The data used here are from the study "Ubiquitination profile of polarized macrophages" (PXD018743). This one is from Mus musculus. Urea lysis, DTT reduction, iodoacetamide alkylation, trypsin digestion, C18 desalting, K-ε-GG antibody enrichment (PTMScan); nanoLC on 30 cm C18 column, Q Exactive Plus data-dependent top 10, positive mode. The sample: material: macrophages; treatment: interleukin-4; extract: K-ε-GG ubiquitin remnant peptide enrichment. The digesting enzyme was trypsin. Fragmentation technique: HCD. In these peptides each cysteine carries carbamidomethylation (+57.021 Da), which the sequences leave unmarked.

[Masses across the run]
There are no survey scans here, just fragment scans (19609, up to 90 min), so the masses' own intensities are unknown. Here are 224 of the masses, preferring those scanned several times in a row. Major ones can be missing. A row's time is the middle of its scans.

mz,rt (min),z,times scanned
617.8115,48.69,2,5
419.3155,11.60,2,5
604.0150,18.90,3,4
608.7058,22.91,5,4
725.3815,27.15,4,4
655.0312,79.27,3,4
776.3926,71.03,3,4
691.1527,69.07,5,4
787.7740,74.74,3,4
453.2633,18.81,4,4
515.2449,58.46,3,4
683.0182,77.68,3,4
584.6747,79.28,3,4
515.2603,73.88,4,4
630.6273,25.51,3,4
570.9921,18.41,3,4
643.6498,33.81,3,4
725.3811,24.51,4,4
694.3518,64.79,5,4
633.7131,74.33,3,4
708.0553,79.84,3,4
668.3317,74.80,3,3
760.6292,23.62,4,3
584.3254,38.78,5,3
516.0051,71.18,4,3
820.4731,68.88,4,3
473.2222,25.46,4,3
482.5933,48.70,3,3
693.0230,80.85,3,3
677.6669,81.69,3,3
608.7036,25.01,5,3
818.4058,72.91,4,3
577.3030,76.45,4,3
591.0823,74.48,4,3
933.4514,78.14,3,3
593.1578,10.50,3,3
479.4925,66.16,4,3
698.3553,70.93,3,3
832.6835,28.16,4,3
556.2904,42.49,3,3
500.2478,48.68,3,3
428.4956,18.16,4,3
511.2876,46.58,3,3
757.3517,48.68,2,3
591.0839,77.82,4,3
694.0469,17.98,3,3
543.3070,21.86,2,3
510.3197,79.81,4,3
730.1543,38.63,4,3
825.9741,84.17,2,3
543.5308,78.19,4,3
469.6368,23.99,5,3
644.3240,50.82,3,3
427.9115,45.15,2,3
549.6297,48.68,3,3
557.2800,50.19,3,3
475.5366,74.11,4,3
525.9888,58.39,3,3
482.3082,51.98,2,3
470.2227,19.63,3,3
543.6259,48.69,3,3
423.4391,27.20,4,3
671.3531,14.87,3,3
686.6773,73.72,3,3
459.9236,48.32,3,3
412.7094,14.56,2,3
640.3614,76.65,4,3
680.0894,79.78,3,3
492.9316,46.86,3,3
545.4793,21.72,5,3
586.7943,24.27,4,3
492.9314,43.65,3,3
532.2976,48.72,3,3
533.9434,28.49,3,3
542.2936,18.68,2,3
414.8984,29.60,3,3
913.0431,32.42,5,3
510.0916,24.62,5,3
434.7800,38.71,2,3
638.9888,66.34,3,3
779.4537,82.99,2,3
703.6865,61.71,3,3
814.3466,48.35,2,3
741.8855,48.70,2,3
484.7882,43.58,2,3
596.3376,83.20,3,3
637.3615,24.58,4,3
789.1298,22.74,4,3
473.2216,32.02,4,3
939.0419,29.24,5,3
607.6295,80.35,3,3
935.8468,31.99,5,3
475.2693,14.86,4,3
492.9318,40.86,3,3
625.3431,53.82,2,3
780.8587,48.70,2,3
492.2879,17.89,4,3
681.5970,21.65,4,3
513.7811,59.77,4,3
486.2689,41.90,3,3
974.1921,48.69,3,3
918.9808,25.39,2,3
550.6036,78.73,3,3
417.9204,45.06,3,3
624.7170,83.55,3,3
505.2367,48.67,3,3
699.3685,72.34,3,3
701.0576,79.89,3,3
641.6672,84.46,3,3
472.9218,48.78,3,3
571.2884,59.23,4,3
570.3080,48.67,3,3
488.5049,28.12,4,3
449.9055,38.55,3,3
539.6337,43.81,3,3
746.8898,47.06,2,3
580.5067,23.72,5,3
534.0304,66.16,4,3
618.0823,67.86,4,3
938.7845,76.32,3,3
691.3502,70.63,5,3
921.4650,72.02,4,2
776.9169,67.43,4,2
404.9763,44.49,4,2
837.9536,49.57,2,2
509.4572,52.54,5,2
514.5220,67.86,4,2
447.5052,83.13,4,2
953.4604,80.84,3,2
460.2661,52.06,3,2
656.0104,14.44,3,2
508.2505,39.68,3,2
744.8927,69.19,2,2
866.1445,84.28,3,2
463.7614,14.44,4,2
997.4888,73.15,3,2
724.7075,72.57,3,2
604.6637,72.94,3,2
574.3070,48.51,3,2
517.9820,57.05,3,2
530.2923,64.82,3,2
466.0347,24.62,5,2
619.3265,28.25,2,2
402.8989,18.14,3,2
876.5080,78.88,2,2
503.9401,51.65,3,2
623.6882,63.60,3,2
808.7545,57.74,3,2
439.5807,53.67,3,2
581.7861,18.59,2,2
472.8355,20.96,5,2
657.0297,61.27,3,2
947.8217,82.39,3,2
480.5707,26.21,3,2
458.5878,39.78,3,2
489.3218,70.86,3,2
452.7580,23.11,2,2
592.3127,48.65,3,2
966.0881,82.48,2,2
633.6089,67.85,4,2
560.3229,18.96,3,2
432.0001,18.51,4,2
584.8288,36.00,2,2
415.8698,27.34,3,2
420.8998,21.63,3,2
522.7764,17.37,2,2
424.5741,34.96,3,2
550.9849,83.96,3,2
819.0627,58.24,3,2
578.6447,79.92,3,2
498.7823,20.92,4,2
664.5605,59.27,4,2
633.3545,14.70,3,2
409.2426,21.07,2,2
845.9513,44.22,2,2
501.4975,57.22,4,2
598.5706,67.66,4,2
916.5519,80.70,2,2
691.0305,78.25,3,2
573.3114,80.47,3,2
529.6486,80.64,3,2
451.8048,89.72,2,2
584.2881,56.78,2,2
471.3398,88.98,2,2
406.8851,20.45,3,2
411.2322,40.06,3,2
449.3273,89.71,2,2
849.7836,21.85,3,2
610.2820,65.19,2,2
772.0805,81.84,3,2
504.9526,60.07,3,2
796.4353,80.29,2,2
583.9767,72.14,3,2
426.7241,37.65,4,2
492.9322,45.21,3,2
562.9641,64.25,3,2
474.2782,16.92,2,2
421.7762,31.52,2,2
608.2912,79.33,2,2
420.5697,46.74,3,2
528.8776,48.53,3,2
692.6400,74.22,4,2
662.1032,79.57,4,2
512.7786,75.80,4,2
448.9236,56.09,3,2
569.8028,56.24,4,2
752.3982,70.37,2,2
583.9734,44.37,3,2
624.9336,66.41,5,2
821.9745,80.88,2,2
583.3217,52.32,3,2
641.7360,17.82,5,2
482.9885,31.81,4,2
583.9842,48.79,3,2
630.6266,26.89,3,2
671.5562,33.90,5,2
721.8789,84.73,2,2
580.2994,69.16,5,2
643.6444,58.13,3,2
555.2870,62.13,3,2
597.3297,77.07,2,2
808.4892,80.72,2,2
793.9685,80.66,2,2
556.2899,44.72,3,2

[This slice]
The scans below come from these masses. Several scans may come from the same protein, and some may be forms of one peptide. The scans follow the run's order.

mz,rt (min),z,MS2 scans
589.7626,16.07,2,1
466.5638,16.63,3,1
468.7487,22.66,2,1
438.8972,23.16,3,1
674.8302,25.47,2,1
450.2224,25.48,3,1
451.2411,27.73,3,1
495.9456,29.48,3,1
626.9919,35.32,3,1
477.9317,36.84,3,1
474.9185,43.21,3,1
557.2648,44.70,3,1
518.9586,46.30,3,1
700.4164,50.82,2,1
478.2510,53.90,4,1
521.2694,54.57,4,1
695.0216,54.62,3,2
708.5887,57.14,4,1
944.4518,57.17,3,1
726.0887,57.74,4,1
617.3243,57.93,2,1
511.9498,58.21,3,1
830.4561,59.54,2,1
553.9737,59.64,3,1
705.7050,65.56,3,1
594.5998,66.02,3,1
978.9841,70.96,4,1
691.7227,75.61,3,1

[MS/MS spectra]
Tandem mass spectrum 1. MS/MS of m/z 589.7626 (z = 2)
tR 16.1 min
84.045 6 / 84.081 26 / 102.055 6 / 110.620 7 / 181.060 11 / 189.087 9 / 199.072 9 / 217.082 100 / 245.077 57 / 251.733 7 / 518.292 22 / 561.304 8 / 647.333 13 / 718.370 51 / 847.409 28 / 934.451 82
Peptide matches:
1. DESEAEKEK(gg), probability 0.50
2. DESEAEK(gg)EK, probability 0.50
Fragment annotation, taking the likeliest candidate:
y3 +KEK(gg) 518.292
y4 +E 647.333
y5 +A 718.370
y6 +E 847.409
y7 +S 934.451
b2 +DE 245.077
a2 217.082
imm E-H2O 84.045
imm K-NH3 84.081
imm E 102.055

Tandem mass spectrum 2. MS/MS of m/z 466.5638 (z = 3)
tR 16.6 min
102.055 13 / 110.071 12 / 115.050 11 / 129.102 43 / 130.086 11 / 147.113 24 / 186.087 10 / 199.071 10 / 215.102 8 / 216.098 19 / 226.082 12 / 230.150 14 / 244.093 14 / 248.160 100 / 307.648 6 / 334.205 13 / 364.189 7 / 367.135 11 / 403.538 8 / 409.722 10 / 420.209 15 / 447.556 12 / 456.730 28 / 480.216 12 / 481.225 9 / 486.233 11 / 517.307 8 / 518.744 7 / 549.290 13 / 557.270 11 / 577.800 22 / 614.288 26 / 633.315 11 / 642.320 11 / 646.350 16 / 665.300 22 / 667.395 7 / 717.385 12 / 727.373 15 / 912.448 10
Peptide matches:
1. NEK(gg)GQLGHGDTK, probability 0.99
Fragment annotation:
y1 +K 147.113
y2 +T 248.160
y4 +GD 420.209
y5 +H 557.270
y6 +G 614.288
y6^2 307.648
y7 +L 727.373
y7^2 364.189
y9 +GQ 912.448
y9^2 456.730
y10^2 +K(gg) 577.800
y11^2 +E 642.320
b2 +NE 244.093
b3 +K(gg) 486.233
y1-H2O 129.102
y1-NH3 130.086
y2-H2O 230.150
y11-H2O^2 633.315
b2-H2O 226.082
b8-NH3^2 481.225
a2 216.098
internal-GQ 186.087
internal-GHGD 367.135
imm E 102.055
imm H 110.071

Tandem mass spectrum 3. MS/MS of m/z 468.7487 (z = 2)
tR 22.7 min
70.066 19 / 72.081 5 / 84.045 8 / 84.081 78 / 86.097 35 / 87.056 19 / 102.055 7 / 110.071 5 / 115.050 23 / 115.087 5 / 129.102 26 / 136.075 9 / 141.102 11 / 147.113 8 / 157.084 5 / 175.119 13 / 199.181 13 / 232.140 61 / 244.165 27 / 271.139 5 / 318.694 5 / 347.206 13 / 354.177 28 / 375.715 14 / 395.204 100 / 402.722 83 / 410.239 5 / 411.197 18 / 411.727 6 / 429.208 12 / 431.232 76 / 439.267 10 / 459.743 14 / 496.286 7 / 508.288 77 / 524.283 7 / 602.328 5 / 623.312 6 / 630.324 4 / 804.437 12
Peptide matches:
1. EGK(gg)LYGR, probability 0.99
Fragment annotation:
y1 +R 175.119
y2 +G 232.140
y3 +Y 395.204
y4 +L 508.288
y5^2 +K(gg) 375.715
b3 +EGK(gg) 429.208
b3-H2O 411.197
b4-H2O 524.283
a1 102.055
parent-H2O^2 459.743
imm E-H2O 84.045
imm L/I 86.097
imm Y 136.075

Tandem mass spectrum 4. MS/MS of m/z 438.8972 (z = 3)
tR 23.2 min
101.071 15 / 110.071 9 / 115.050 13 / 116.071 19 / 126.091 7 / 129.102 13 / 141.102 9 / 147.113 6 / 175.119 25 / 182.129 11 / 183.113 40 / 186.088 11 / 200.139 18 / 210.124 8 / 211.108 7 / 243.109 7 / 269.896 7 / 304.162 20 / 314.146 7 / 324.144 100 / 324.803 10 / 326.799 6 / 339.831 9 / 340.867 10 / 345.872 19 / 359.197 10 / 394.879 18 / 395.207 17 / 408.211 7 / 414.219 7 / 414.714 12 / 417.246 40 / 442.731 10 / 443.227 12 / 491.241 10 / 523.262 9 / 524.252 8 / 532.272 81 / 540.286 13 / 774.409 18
Peptide matches:
1. QVANQK(gg)DLER, probability 0.99
Fragment annotation:
y1 +R 175.119
y2 +E 304.162
y3 +L 417.246
y4 +D 532.272
y5 +K(gg) 774.409
y6-H2O^2 442.731
y6-NH3^2 443.227
b2-H2O 210.124
b2-NH3 211.108
b4-H2O 395.207
b5-H2O 523.262
b5-NH3 524.252
a1 101.071
a2 200.139
internal-AN 186.088
internal-NQ 243.109
internal-ANQ 314.146

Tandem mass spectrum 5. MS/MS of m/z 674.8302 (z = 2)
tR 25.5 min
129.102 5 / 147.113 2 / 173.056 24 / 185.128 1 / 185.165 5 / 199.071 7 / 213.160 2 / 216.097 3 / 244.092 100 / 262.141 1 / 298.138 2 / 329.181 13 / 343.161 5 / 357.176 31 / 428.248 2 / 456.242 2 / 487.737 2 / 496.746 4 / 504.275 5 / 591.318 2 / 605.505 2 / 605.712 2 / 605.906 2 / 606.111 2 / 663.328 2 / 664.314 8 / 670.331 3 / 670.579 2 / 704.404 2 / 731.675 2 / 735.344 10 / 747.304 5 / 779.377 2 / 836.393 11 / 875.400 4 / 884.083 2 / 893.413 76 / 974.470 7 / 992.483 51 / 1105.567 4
Peptide matches:
1. DGAIVGTACK(gg)DK, probability 0.99
Fragment annotation:
y1 +K 147.113
y2 +D 262.141
y3 +K(gg) 504.275
y4 +C 664.314
y5 +A 735.344
y6 +T 836.393
y7 +G 893.413
y8 +V 992.483
y8^2 496.746
y9 +I 1105.567
b2 +DG 173.056
b3 +A 244.092
b4 +I 357.176
b5 +V 456.242
y1-H2O 129.102
y7-H2O 875.400
y8-H2O 974.470
y8-H2O^2 487.737
a3 216.097
a4 329.181
a5 428.248
internal-AI 185.128
internal-IV-CO 185.165
internal-IV 213.160

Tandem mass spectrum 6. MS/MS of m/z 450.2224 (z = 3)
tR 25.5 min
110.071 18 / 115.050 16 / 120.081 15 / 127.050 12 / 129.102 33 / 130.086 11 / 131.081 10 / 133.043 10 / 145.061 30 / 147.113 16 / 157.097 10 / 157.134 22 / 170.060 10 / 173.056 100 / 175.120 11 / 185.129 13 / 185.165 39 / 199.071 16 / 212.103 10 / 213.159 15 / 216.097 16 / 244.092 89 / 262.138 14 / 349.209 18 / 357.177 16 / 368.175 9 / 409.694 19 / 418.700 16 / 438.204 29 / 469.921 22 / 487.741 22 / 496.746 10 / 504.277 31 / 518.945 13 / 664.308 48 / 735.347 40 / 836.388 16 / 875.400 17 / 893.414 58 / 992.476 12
Same neutral mass as scan 5, in a different charge state and at about the same time. Recurring here: scan 5's y2, y3, y4, y5, y6, y7, y8 and y8^2.
Peptide matches:
1. DGAIVGTACK(gg)DK, probability 0.99
Fragment annotation:
y1 +K 147.113
y2 +D 262.138
y3 +K(gg) 504.277
y4 +C 664.308
y5 +A 735.347
y5^2 368.175
y6 +T 836.388
y6^2 418.700
y7 +G 893.414
y8 +V 992.476
y8^2 496.746
b2 +DG 173.056
b3 +A 244.092
b4 +I 357.177
y1-H2O 129.102
y1-NH3 130.086
y6-H2O^2 409.694
y7-H2O 875.400
y7-H2O^2 438.204
y8-H2O^2 487.741
a2 145.061
a3 216.097
internal-VG 157.097
internal-AI-CO 157.134
internal-AI 185.129
internal-IV-CO 185.165
internal-IV 213.159
imm C(cam) 133.043

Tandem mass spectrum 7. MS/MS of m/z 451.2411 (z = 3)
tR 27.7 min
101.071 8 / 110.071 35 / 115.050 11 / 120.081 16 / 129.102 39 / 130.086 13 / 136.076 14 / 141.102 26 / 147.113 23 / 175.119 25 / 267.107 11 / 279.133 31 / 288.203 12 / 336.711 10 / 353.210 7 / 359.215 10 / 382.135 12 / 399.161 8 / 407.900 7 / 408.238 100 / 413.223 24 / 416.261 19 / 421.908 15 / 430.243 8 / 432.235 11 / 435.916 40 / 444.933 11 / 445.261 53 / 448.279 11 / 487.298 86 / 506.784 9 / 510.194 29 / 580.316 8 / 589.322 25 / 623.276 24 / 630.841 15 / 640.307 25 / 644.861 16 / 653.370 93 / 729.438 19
Peptide matches:
1. HEDQLK(gg)AQLR, probability 0.99
Fragment annotation:
y1 +R 175.119
y2 +L 288.203
y3 +Q 416.261
y4 +A 487.298
y5 +K(gg) 729.438
b2 +HE 267.107
b3 +D 382.135
b4 +Q 510.194
b5 +L 623.276
imm Q 101.071
imm H 110.071

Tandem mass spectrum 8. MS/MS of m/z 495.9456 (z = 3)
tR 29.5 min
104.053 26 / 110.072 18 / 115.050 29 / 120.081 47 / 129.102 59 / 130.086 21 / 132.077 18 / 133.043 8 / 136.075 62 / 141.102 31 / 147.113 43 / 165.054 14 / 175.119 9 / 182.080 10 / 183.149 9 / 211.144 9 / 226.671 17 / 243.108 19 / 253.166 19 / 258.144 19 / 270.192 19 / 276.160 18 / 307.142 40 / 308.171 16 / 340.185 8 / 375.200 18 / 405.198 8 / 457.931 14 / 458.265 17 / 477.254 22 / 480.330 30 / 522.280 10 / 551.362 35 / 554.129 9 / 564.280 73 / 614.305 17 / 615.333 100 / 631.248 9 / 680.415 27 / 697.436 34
Peptide matches:
1. IRPIAEK(gg)SGICK, probability 0.99
Fragment annotation:
y1 +K 147.113
y2 +C 307.142
y4 +GI 477.254
y5 +S 564.280
b2 +IR 270.192
b4 +PI 480.330
b5 +A 551.362
b6 +E 680.415
y1-H2O 129.102
y1-NH3 130.086
b2-NH3 253.166
b3-H2O^2 175.119
internal-SGI 258.144
imm C(cam) 133.043

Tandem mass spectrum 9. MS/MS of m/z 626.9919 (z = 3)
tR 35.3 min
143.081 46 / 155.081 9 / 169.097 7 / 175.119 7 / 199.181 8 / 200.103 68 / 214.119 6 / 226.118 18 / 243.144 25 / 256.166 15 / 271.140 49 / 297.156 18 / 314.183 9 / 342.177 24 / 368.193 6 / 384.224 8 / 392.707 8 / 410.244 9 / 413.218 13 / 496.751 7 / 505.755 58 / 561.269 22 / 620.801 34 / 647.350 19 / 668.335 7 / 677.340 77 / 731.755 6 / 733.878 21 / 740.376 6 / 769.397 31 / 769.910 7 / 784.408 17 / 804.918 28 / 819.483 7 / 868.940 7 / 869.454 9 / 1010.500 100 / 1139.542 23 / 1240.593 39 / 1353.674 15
Peptide matches:
1. AAGAAAIITEPEHTK(gg)ER, probability 0.99
Fragment annotation:
y1 +R 175.119
y4 +TK(gg)E 647.350
y5 +H 784.408
y5^2 392.707
y7 +PE 1010.500
y7^2 505.755
y8 +E 1139.542
y9 +T 1240.593
y9^2 620.801
y10 +I 1353.674
y10^2 677.340
y11^2 +I 733.878
y12^2 +A 769.397
y13^2 +A 804.918
y15^2 +GA 868.940
b2 +AA 143.081
b3 +G 200.103
b4 +A 271.140
b5 +A 342.177
b6 +A 413.218
y7-H2O^2 496.751
y8-H2O^2 561.269
y10-H2O^2 668.335
a4 243.144
a5 314.183
internal-AAA 214.119
internal-AAI 256.166

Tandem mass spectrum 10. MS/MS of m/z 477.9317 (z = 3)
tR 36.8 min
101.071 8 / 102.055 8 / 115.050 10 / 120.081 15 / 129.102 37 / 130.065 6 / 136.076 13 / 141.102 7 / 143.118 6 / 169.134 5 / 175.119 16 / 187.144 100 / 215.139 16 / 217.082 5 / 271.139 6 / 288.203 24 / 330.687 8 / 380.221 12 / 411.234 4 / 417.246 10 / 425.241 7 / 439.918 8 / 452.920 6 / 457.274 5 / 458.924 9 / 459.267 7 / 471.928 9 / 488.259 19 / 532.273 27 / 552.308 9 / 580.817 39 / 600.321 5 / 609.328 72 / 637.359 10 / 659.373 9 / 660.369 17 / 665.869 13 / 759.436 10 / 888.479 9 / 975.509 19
Peptide matches:
1. TLK(gg)SEVKDEIR, probability 0.99
Fragment annotation:
y1 +R 175.119
y2 +I 288.203
y3 +E 417.246
y4 +D 532.273
y5 +K 660.369
y5^2 330.687
y6 +V 759.436
y6^2 380.221
y7 +E 888.479
y8 +S 975.509
y8^2 488.259
y9^2 +K(gg) 609.328
y10^2 +L 665.869
b2 +TL 215.139
b3 +K(gg) 457.274
y9-H2O^2 600.321
a2 187.144
parent-H2O^3 471.928
internal-SE 217.082
imm E 102.055

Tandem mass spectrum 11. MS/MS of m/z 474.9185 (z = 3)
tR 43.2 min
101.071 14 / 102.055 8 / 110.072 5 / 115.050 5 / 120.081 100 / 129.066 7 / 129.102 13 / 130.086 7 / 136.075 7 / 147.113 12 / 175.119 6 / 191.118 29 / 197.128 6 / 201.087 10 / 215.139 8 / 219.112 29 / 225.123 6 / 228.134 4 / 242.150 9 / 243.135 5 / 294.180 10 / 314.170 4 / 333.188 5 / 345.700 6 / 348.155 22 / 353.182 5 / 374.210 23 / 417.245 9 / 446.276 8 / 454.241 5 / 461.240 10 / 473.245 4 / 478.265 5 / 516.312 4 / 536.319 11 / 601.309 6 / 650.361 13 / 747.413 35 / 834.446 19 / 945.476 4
Peptide matches:
1. FAELQSPNK(gg)FK, probability 0.99
Fragment annotation:
y1 +K 147.113
y2 +F 294.180
y3 +K(gg) 536.319
y4 +N 650.361
y5 +P 747.413
y5^2 374.210
y6 +S 834.446
b2 +FA 219.112
b3 +E 348.155
b4 +L 461.240
y1-H2O 129.102
y1-NH3 130.086
y7-NH3 945.476
y7-NH3^2 473.245
a2 191.118
internal-AE 201.087
internal-EL-CO 215.139
internal-EL-H2O 225.123
internal-LQ 242.150
internal-EL 243.135
internal-AEL 314.170
internal-PNK(gg) 454.241
internal-PNK(gg)F 601.309
imm Q 101.071
imm E 102.055
imm F 120.081

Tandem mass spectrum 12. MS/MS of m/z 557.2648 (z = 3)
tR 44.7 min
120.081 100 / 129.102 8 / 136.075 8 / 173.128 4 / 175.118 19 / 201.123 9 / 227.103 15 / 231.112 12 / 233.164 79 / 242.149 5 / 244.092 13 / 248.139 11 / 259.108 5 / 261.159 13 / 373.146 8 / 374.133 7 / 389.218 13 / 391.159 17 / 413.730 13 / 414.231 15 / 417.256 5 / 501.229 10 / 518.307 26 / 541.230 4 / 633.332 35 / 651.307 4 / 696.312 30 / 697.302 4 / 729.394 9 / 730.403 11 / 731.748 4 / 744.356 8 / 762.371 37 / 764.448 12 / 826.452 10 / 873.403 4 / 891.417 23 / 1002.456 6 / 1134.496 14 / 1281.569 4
Peptide matches:
1. FIQFDQEEDTK(gg)R, probability 0.99
Fragment annotation:
y1 +R 175.118
y2 +K(gg) 417.256
y3 +T 518.307
y4 +D 633.332
y5 +E 762.371
y6 +E 891.417
y8 +DQ 1134.496
y9 +F 1281.569
b2 +FI 261.159
b3 +Q 389.218
b5 +FD 651.307
y5-H2O 744.356
y6-H2O 873.403
y7-NH3 1002.456
y7-H2O^2 501.229
y10-H2O^2 696.312
a2 233.164
internal-IQ 242.149
internal-DQ 244.092
internal-QFD 391.159
imm F 120.081

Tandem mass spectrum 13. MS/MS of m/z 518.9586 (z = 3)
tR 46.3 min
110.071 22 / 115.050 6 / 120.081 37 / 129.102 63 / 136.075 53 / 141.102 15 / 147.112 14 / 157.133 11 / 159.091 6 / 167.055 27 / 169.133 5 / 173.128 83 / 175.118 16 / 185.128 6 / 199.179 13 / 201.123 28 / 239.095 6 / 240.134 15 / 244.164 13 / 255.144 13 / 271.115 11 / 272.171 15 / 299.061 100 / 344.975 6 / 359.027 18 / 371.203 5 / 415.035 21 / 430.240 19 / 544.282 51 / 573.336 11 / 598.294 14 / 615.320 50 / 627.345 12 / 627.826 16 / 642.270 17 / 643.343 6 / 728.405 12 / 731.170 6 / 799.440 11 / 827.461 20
Peptide matches:
1. TVK(gg)EALALANGTPR, probability 0.99
Fragment annotation:
y1 +R 175.118
y2 +P 272.171
y4 +GT 430.240
y5 +N 544.282
y6 +A 615.320
y7 +L 728.405
y8 +A 799.440
b2 +TV 201.123
b5 +K(gg)EA 643.343
b7 +LA 827.461
y2-NH3 255.144
y6-NH3 598.294
a2 173.128

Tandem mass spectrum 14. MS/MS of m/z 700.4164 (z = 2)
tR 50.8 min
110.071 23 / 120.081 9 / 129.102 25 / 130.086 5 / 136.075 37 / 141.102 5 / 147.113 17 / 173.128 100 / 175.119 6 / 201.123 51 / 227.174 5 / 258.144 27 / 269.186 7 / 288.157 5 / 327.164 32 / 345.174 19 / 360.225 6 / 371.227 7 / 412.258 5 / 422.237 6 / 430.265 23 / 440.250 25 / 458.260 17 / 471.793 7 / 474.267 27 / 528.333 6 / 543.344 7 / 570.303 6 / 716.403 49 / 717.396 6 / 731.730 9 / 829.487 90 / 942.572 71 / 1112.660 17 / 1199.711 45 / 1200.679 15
Peptide matches:
1. SLSGLILK(gg)NNVK, probability 0.99
Fragment annotation:
y1 +K 147.113
y3 +NV 360.225
y4 +N 474.267
y5 +K(gg) 716.403
y6 +L 829.487
y7 +I 942.572
y7^2 471.793
y8^2 +L 528.333
y10 +SG 1199.711
b2 +SL 201.123
b3 +S 288.157
b4 +G 345.174
b5 +L 458.260
y1-H2O 129.102
y1-NH3 130.086
b4-H2O 327.164
b5-H2O 440.250
a2 173.128
a5 430.265
internal-LI 227.174
internal-LSG 258.144
internal-LSGL 371.227
internal-K(gg)NNV 570.303

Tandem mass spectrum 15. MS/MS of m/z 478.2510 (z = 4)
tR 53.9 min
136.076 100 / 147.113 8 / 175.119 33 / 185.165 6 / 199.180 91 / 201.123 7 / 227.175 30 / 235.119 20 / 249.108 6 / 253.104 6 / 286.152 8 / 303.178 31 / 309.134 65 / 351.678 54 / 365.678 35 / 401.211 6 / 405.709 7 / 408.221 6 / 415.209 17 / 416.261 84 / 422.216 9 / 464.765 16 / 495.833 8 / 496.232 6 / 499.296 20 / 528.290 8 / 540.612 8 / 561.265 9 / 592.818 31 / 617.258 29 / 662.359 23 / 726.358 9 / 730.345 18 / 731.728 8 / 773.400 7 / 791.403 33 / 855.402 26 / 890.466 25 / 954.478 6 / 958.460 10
Peptide matches:
1. LLPHMHNIVEYM(ox)LQR, probability 0.99
Fragment annotation:
y1 +R 175.119
y2 +Q 303.178
y3 +L 416.261
y5 +YM(ox) 726.358
y6 +E 855.402
y7 +V 954.478
b2 +LL 227.175
b7^2 422.216
b9^2 +IV 528.290
b10^2 +E 592.818
y2-NH3 286.152
y4-CH4SO 499.296
y5-CH4SO 662.359
y6-CH4SO 791.403
y7-CH4SO 890.466
a2 199.180
internal-PH 235.119
internal-MHNI 496.232
internal-PHMHN 617.258
internal-PHMHNI 730.345
imm Y 136.076

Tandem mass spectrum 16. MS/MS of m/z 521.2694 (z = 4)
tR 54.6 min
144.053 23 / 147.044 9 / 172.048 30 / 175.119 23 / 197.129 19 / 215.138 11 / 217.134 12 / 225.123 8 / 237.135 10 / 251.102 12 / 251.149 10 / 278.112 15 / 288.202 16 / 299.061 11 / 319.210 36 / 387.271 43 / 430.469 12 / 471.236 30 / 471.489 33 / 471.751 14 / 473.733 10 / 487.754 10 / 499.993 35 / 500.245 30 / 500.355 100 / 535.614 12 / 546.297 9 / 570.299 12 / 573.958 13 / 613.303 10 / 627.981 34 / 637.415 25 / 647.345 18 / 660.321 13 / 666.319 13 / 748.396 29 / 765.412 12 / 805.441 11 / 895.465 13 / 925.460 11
Peptide matches:
1. ELESLKENFPFTTK(gg)ER, probability 0.90
Fragment annotation:
y1 +R 175.119
y3 +K(gg)E 546.297
y4 +T 647.345
y5 +T 748.396
y6 +F 895.465
y8^2 +FP 570.299
y7-H2O^2 487.754
b2-H2O 225.123
b8-H2O 925.460
a2 215.138

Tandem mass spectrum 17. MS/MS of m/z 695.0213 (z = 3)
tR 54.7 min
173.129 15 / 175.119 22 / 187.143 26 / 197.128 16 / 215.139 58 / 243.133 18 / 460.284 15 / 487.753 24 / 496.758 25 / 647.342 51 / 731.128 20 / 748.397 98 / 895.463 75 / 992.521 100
Peptide matches:
1. ELESLKENFPFTTK(gg)ER with an M+1 precursor, probability 0.90
Fragment annotation:
y1 +R 175.119
y4 +TK(gg)E 647.342
y5 +T 748.397
y6 +F 895.463
y7 +P 992.521
y7^2 496.758
b2 +EL 243.133
y7-H2O^2 487.753
a2 215.139

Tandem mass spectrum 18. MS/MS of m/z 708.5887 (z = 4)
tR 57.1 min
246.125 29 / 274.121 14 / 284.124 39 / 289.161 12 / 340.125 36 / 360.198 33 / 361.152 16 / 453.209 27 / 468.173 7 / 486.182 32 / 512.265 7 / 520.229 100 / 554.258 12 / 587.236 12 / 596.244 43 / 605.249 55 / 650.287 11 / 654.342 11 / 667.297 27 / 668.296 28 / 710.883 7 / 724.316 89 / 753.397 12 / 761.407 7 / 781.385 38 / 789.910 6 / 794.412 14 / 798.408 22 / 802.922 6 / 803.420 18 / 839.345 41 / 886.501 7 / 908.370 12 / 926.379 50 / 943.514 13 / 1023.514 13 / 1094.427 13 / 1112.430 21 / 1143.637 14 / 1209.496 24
Peptide matches:
1. DSHITNLK(gg)GLNLTTPGESDGFCANR, probability 0.99
Fragment annotation:
y2 +NR 289.161
y3 +A 360.198
y4 +C 520.229
y5 +F 667.297
y6 +G 724.316
y7 +D 839.345
y8 +S 926.379
y10 +GE 1112.430
y11 +P 1209.496
y11^2 605.249
b3 +DSH 340.125
b4 +I 453.209
b5 +T 554.258
b6 +N 668.296
b7 +L 781.385
b8 +K(gg) 1023.514
b8^2 512.265
b11^2 +GLN 654.342
b12^2 +L 710.883
b13^2 +T 761.407
y8-H2O 908.370
y10-H2O 1094.427
y11-H2O^2 596.244
b6-H2O 650.287
b14-H2O^2 802.922
b14-NH3^2 803.420
internal-PGE 284.124
internal-PGESD 486.182

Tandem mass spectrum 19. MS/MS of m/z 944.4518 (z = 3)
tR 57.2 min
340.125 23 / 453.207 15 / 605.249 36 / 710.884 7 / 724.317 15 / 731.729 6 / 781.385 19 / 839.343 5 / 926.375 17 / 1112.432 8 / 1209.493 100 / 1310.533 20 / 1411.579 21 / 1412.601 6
The same neutral mass as scan 18, at another charge and at about the same time. Recurring here: that scan's b7, b12^2, y6, y7, y8, y10, y11 and y11^2.
Peptide matches:
1. DSHITNLK(gg)GLNLTTPGESDGFCANR, probability 0.90
Fragment annotation:
y6 724.317
y7 +D 839.343
y8 +S 926.375
y10 +GE 1112.432
y11 +P 1209.493
y11^2 605.249
y12 +T 1310.533
y13 +T 1411.579
b3 +DSH 340.125
b4 +I 453.207
b7 +TNL 781.385
b12^2 710.884

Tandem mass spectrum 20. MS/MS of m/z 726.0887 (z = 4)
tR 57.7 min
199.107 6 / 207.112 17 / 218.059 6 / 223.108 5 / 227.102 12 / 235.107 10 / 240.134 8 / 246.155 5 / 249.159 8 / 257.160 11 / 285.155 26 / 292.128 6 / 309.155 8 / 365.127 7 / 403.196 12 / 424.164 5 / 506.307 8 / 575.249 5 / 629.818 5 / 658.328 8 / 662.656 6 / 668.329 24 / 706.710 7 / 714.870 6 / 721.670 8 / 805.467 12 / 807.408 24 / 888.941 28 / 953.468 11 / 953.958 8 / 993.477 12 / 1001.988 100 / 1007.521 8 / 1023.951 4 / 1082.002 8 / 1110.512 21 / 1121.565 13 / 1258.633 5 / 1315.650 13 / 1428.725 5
Peptide matches:
1. GNLYSFGCPEYGQLGHNSDGK(gg)FIAR, probability 0.99
Fragment annotation:
y2 +AR 246.155
y4 +FI 506.307
y6 +GK(gg) 805.467
y8 +SD 1007.521
y9 +N 1121.565
y10 +H 1258.633
y10^2 629.818
y11 +G 1315.650
y11^2 658.328
y12 +L 1428.725
y12^2 714.870
y14^2 +GQ 807.408
y15^2 +Y 888.941
y16^2 +E 953.468
y17^2 +P 1001.988
y17^3 668.329
y18^2 +C 1082.002
y18^3 721.670
y19^2 +G 1110.512
b3 +GNL 285.155
y17-NH3^2 993.477
a3 257.160
internal-PE-CO 199.107
internal-SF-CO 207.112
internal-GC 218.059
internal-PE 227.102
internal-SF 235.107
internal-SFG 292.128
internal-FGC 365.127
internal-PEYGQ 575.249

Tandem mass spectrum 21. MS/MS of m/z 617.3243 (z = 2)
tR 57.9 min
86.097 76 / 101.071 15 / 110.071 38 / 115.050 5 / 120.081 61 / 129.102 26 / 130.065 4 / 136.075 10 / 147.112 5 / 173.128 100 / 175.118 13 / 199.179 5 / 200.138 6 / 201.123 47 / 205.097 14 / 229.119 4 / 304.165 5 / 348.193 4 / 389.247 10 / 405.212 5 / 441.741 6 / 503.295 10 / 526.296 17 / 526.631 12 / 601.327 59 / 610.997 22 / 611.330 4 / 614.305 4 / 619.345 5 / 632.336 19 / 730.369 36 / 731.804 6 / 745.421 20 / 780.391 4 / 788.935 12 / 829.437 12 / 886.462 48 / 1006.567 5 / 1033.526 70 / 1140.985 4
Peptide matches:
1. TVFGVEPDLTR, probability 0.99
Fragment annotation:
y1 +R 175.118
y3 +LT 389.247
y5 +PD 601.327
y7 +VE 829.437
y8 +G 886.462
y9 +F 1033.526
b2 +TV 201.123
b3 +F 348.193
b4 +G 405.212
b7 +VEP 730.369
a2 173.128
internal-FG 205.097
internal-VE 229.119
internal-VFG 304.165
imm L/I 86.097
imm F 120.081

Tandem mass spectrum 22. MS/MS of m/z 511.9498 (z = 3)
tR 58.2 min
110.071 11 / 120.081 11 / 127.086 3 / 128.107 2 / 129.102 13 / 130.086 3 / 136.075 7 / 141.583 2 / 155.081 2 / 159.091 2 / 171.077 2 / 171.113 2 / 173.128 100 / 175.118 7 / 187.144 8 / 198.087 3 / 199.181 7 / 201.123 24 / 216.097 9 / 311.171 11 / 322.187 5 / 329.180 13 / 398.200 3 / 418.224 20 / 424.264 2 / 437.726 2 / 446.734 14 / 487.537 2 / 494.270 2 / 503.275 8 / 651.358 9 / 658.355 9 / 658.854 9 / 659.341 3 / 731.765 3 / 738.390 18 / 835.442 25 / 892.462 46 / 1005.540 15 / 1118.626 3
Peptide matches:
1. SLQSLLGPSSK(gg)FR, probability 0.99
Fragment annotation:
y1 +R 175.118
y2 +F 322.187
y4 +SK(gg) 651.358
y5 +S 738.390
y6 +P 835.442
y6^2 418.224
y7 +G 892.462
y7^2 446.734
y8 +L 1005.540
y8^2 503.275
y9 +L 1118.626
b2 +SL 201.123
b3 +Q 329.180
y7-H2O^2 437.726
y8-H2O^2 494.270
y11-H2O^2 658.355
y11-NH3^2 658.854
b3-H2O 311.171
b4-H2O 398.200
a2 173.128
internal-GP-CO 127.086
internal-GP 155.081
internal-LG 171.113
internal-QS-H2O 198.087
internal-QS 216.097
imm F 120.081

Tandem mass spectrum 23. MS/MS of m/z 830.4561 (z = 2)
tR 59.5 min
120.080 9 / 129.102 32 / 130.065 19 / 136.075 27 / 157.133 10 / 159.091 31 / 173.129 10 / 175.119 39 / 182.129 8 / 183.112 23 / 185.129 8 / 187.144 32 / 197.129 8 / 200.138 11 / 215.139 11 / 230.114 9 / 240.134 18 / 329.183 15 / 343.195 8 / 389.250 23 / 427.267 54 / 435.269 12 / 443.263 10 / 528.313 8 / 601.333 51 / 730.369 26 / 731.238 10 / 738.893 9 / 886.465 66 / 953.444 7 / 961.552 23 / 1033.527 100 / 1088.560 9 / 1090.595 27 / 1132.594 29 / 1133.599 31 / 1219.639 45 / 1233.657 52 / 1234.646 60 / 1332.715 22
Compared with scan 21, this peptide measures about 426.26 Da heavier. Shared peaks include that scan's y1, y3, y5, y8 and y9.
Peptide matches:
1. ALK(gg)TVFGVEPDLTR, probability 0.99
Fragment annotation:
y1 +R 175.119
y3 +LT 389.250
y5 +PD 601.333
y6 +E 730.369
y8 +GV 886.465
y9 +F 1033.527
y10 +V 1132.594
y11 +T 1233.657
b2 +AL 185.129
b3 +K(gg) 427.267
b4 +T 528.313
a2 157.133
internal-LT-CO 187.144
internal-LT-H2O 197.129
internal-LT 215.139
internal-K(gg)TV 443.263
imm F 120.080
y10 iso1 1133.599

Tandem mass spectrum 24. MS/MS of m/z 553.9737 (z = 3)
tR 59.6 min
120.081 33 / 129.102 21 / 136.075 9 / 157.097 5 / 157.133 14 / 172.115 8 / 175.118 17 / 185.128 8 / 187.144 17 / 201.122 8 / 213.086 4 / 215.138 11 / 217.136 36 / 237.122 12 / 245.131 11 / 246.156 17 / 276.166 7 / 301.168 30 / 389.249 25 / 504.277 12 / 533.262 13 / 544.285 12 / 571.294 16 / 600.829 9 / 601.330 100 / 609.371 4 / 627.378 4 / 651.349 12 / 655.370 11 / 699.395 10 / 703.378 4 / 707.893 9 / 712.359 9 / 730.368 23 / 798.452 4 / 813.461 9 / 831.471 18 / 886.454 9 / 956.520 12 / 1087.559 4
The same neutral mass as scan 23, at another charge and at about the same time. The peaks in common include that scan's b2, y1, y3, y5, y6 and y8.
Peptide matches:
1. ALK(gg)TVFGVEPDLTR, probability 0.99
Fragment annotation:
y1 +R 175.118
y2 +T 276.166
y3 +L 389.249
y4 +D 504.277
y5 +P 601.330
y5^2 301.168
y6 +E 730.368
y8 +GV 886.454
b2 +AL 185.128
b5 +K(gg)TV 627.378
b7 +FG 831.471
y6-H2O 712.359
b5-H2O 609.371
b7-H2O 813.461
a2 157.133
internal-GV-CO 129.102
internal-GV 157.097
internal-LT-CO 187.144
internal-TV 201.122
internal-PD 213.086
internal-LT 215.138
imm F 120.081
Looks chimeric with: MLITIMGTVKPNANR (3+, m/z 553.64): b2 245.131, y5 571.294, y7 798.452, y9 956.520, y10 1087.559

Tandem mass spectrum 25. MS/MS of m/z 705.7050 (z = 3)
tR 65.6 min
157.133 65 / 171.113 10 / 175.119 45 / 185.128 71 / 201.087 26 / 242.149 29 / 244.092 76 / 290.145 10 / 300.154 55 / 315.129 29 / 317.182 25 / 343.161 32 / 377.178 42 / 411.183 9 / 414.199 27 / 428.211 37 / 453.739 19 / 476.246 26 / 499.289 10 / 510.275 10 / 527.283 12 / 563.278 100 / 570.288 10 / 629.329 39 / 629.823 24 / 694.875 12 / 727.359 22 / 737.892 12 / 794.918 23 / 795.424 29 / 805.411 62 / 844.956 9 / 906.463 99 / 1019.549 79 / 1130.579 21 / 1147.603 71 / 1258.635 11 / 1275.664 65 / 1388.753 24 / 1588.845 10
Peptide matches:
1. LADQVAEIQQLTK(gg)SVSDR, probability 0.99
Fragment annotation:
y1 +R 175.119
y2 +D 290.145
y3 +S 377.178
y4 +V 476.246
y5 +S 563.278
y6 +K(gg) 805.411
y7 +T 906.463
y7^2 453.739
y8 +L 1019.549
y8^2 510.275
y9 +Q 1147.603
y10 +Q 1275.664
y11 +I 1388.753
y11^2 694.875
y13 +AE 1588.845
y13^2 794.918
b2 +LA 185.128
b3 +D 300.154
b4 +Q 428.211
b5 +V 527.283
b7 +AE 727.359
y9-NH3 1130.579
y10-NH3 1258.635
y10-H2O^2 629.329
y10-NH3^2 629.823
b4-NH3 411.183
a2 157.133
a5 499.289
internal-VA 171.113
internal-AE 201.087
internal-IQ 242.149
internal-DQ 244.092
internal-ADQ 315.129
internal-DQV 343.161
internal-ADQV 414.199
y13^2 iso1 795.424

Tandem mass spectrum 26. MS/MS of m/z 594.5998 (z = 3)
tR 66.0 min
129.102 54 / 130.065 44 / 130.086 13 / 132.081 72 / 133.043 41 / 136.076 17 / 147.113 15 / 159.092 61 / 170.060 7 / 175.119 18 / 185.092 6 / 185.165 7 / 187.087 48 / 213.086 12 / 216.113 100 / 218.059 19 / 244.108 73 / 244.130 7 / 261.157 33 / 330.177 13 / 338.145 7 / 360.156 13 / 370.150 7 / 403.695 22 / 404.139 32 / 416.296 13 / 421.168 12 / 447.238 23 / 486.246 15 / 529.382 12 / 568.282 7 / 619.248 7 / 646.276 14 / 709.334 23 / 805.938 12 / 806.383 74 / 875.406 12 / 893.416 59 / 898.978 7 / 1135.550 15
Peptide matches:
1. GWCGWK(gg)SPDFWNK, probability 0.99
Fragment annotation:
y1 +K 147.113
y2 +N 261.157
y3 +W 447.238
y5 +DF 709.334
y6 +P 806.383
y6^2 403.695
y7 +S 893.416
y8 +K(gg) 1135.550
y8^2 568.282
b2 +GW 244.108
b3 +C 404.139
y1-H2O 129.102
y1-NH3 130.086
y2-NH3 244.130
y7-H2O 875.406
a2 216.113
internal-SP 185.092
internal-PD 213.086
internal-CG 218.059
internal-K(gg)S 330.177
internal-PDF 360.156
internal-GWK(gg) 486.246
internal-CGWK(gg) 646.276
imm C(cam) 133.043
imm W 159.092

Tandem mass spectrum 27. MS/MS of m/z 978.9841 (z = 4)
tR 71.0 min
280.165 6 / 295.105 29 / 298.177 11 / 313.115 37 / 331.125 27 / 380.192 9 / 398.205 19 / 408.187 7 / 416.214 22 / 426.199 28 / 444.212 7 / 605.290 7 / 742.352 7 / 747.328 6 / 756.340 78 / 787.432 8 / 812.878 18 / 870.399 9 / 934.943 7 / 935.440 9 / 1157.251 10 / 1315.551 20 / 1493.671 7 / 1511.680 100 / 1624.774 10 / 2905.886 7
Peptide matches:
1. EGGSIPVTLTFQEATGK(gg)NVMLLPVGSADDGAHSQNEK with an M+1 precursor, probability 0.90
Fragment annotation:
y5 605.290
y6 +H 742.352
y8 +GA 870.399
y13 1315.551
y15 +PV 1511.680
y15^2 756.340
y16 +L 1624.774
y16^2 812.878
y18^2 +ML 934.943
b4 331.125
b5 +I 444.212
y15-H2O 1493.671
y15-H2O^2 747.328
b4-H2O 313.115
b5-H2O 426.199
a5 416.214
internal-SIP-H2O 280.165
internal-SIP 298.177
y18^2 iso1 935.440

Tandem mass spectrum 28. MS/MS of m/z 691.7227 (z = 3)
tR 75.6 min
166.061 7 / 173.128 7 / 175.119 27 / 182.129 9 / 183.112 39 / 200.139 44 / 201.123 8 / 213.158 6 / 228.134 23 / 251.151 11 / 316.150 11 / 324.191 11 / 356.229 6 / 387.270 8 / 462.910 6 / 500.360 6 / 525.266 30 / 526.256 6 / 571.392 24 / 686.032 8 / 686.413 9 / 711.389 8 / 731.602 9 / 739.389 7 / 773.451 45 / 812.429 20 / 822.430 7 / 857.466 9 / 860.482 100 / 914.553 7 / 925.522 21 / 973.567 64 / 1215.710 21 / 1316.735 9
Peptide matches:
1. QVLSDLTTK(gg)LSSDALVLR, probability 0.99
Fragment annotation:
y1 +R 175.119
y3 +VL 387.270
y4 +L 500.360
y5 +A 571.392
y6 +D 686.413
y7 +S 773.451
y8 +S 860.482
y9 +L 973.567
y10 +K(gg) 1215.710
b2 +QV 228.134
b3-NH3 324.191
b5-H2O 525.266
b5-NH3 526.256
a2 200.139
internal-LS-CO 173.128
internal-LS-H2O 183.112
internal-LS 201.123
internal-VL 213.158
internal-LSD 316.150
internal-K(gg)L 356.229

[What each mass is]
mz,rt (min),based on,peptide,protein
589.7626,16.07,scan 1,DESEAEKEK(gg) (site uncertain),Rcc2
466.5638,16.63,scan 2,NEK(gg)GQLGHGDTK,Rcc2
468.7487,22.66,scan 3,EGK(gg)LYGR,Cndp2
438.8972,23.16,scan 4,QVANQK(gg)DLER,Cntrl
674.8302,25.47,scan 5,DGAIVGTACK(gg)DK,Coro7
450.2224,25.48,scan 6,DGAIVGTACK(gg)DK,Coro7
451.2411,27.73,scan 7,HEDQLK(gg)AQLR,Cntrl
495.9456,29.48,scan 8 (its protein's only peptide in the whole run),IRPIAEK(gg)SGICK,Kdm5d (or a close relative) (rests on one peptide)
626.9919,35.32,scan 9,AAGAAAIITEPEHTK(gg)ER,Rcc2
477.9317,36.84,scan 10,TLK(gg)SEVKDEIR,Cntrl
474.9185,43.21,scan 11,FAELQSPNK(gg)FK,Cndp2
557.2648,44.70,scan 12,FIQFDQEEDTK(gg)R,Ufsp2
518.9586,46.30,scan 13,TVK(gg)EALALANGTPR,Aldh16a1
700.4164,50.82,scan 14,SLSGLILK(gg)NNVK,Tnpo1 (or a close relative)
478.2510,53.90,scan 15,LLPHMHNIVEYM(ox)LQR,Tnpo1
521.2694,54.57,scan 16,ELESLKENFPFTTK(gg)ER,Cntrl
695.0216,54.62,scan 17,ELESLKENFPFTTK(gg)ER with an M+1 precursor,Cntrl
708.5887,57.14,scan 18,DSHITNLK(gg)GLNLTTPGESDGFCANR,Coro7
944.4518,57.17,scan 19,DSHITNLK(gg)GLNLTTPGESDGFCANR,Coro7
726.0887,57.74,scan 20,GNLYSFGCPEYGQLGHNSDGK(gg)FIAR,Rcc2
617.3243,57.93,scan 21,TVFGVEPDLTR,Cndp2
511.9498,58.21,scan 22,SLQSLLGPSSK(gg)FR,Coro7
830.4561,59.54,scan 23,ALK(gg)TVFGVEPDLTR,Cndp2
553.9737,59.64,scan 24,ALK(gg)TVFGVEPDLTR,Cndp2
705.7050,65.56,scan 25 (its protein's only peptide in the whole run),LADQVAEIQQLTK(gg)SVSDR,Arhgef10l (rests on one peptide)
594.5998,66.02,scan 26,GWCGWK(gg)SPDFWNK,Ufsp2
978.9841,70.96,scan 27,EGGSIPVTLTFQEATGK(gg)NVMLLPVGSADDGAHSQNEK with an M+1 precursor,Cndp2
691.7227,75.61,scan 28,QVLSDLTTK(gg)LSSDALVLR,Ufsp2

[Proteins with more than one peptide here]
- Scans 1, 2, 9 and 20: 4 peptides of Protein RCC2 (Rcc2, Q8BK67). These scans cover residues 76-92, 175-186, 271-295 and 500-508 of its 520 residues.
- Scans 3, 11, 21, 23, 24 and 27: 5 peptides of Cytosolic non-specific dipeptidase (Cndp2, Q9D1A2). These scans cover residues 122-128, 365-375 and 400-450 of its 475 residues.
- Scans 4, 7, 10, 16 and 17: 4 peptides of Centriolin (Cntrl, A2AL36). These scans cover residues 2142-2151, 2162-2172, 2201-2216 and 2246-2255 of its 2334 residues.
- Scans 5, 6, 18, 19 and 22: 3 peptides of Coronin-7 (Coro7, Q9D2V7). These scans cover residues 179-190, 459-471 and 481-505 of its 922 residues.
- Scans 12, 26 and 28: 3 peptides of Ufm1-specific protease 2 (Ufsp2, Q99K23). These scans cover residues 31-48, 79-90 and 434-446 of its 461 residues.
- Scans 14 and 15: 2 peptides of Transportin-1 (Tnpo1, Q8BFY9). These scans cover residues 74-85 and 258-272 of its 898 residues. 1 of the peptides could also come from a close relative.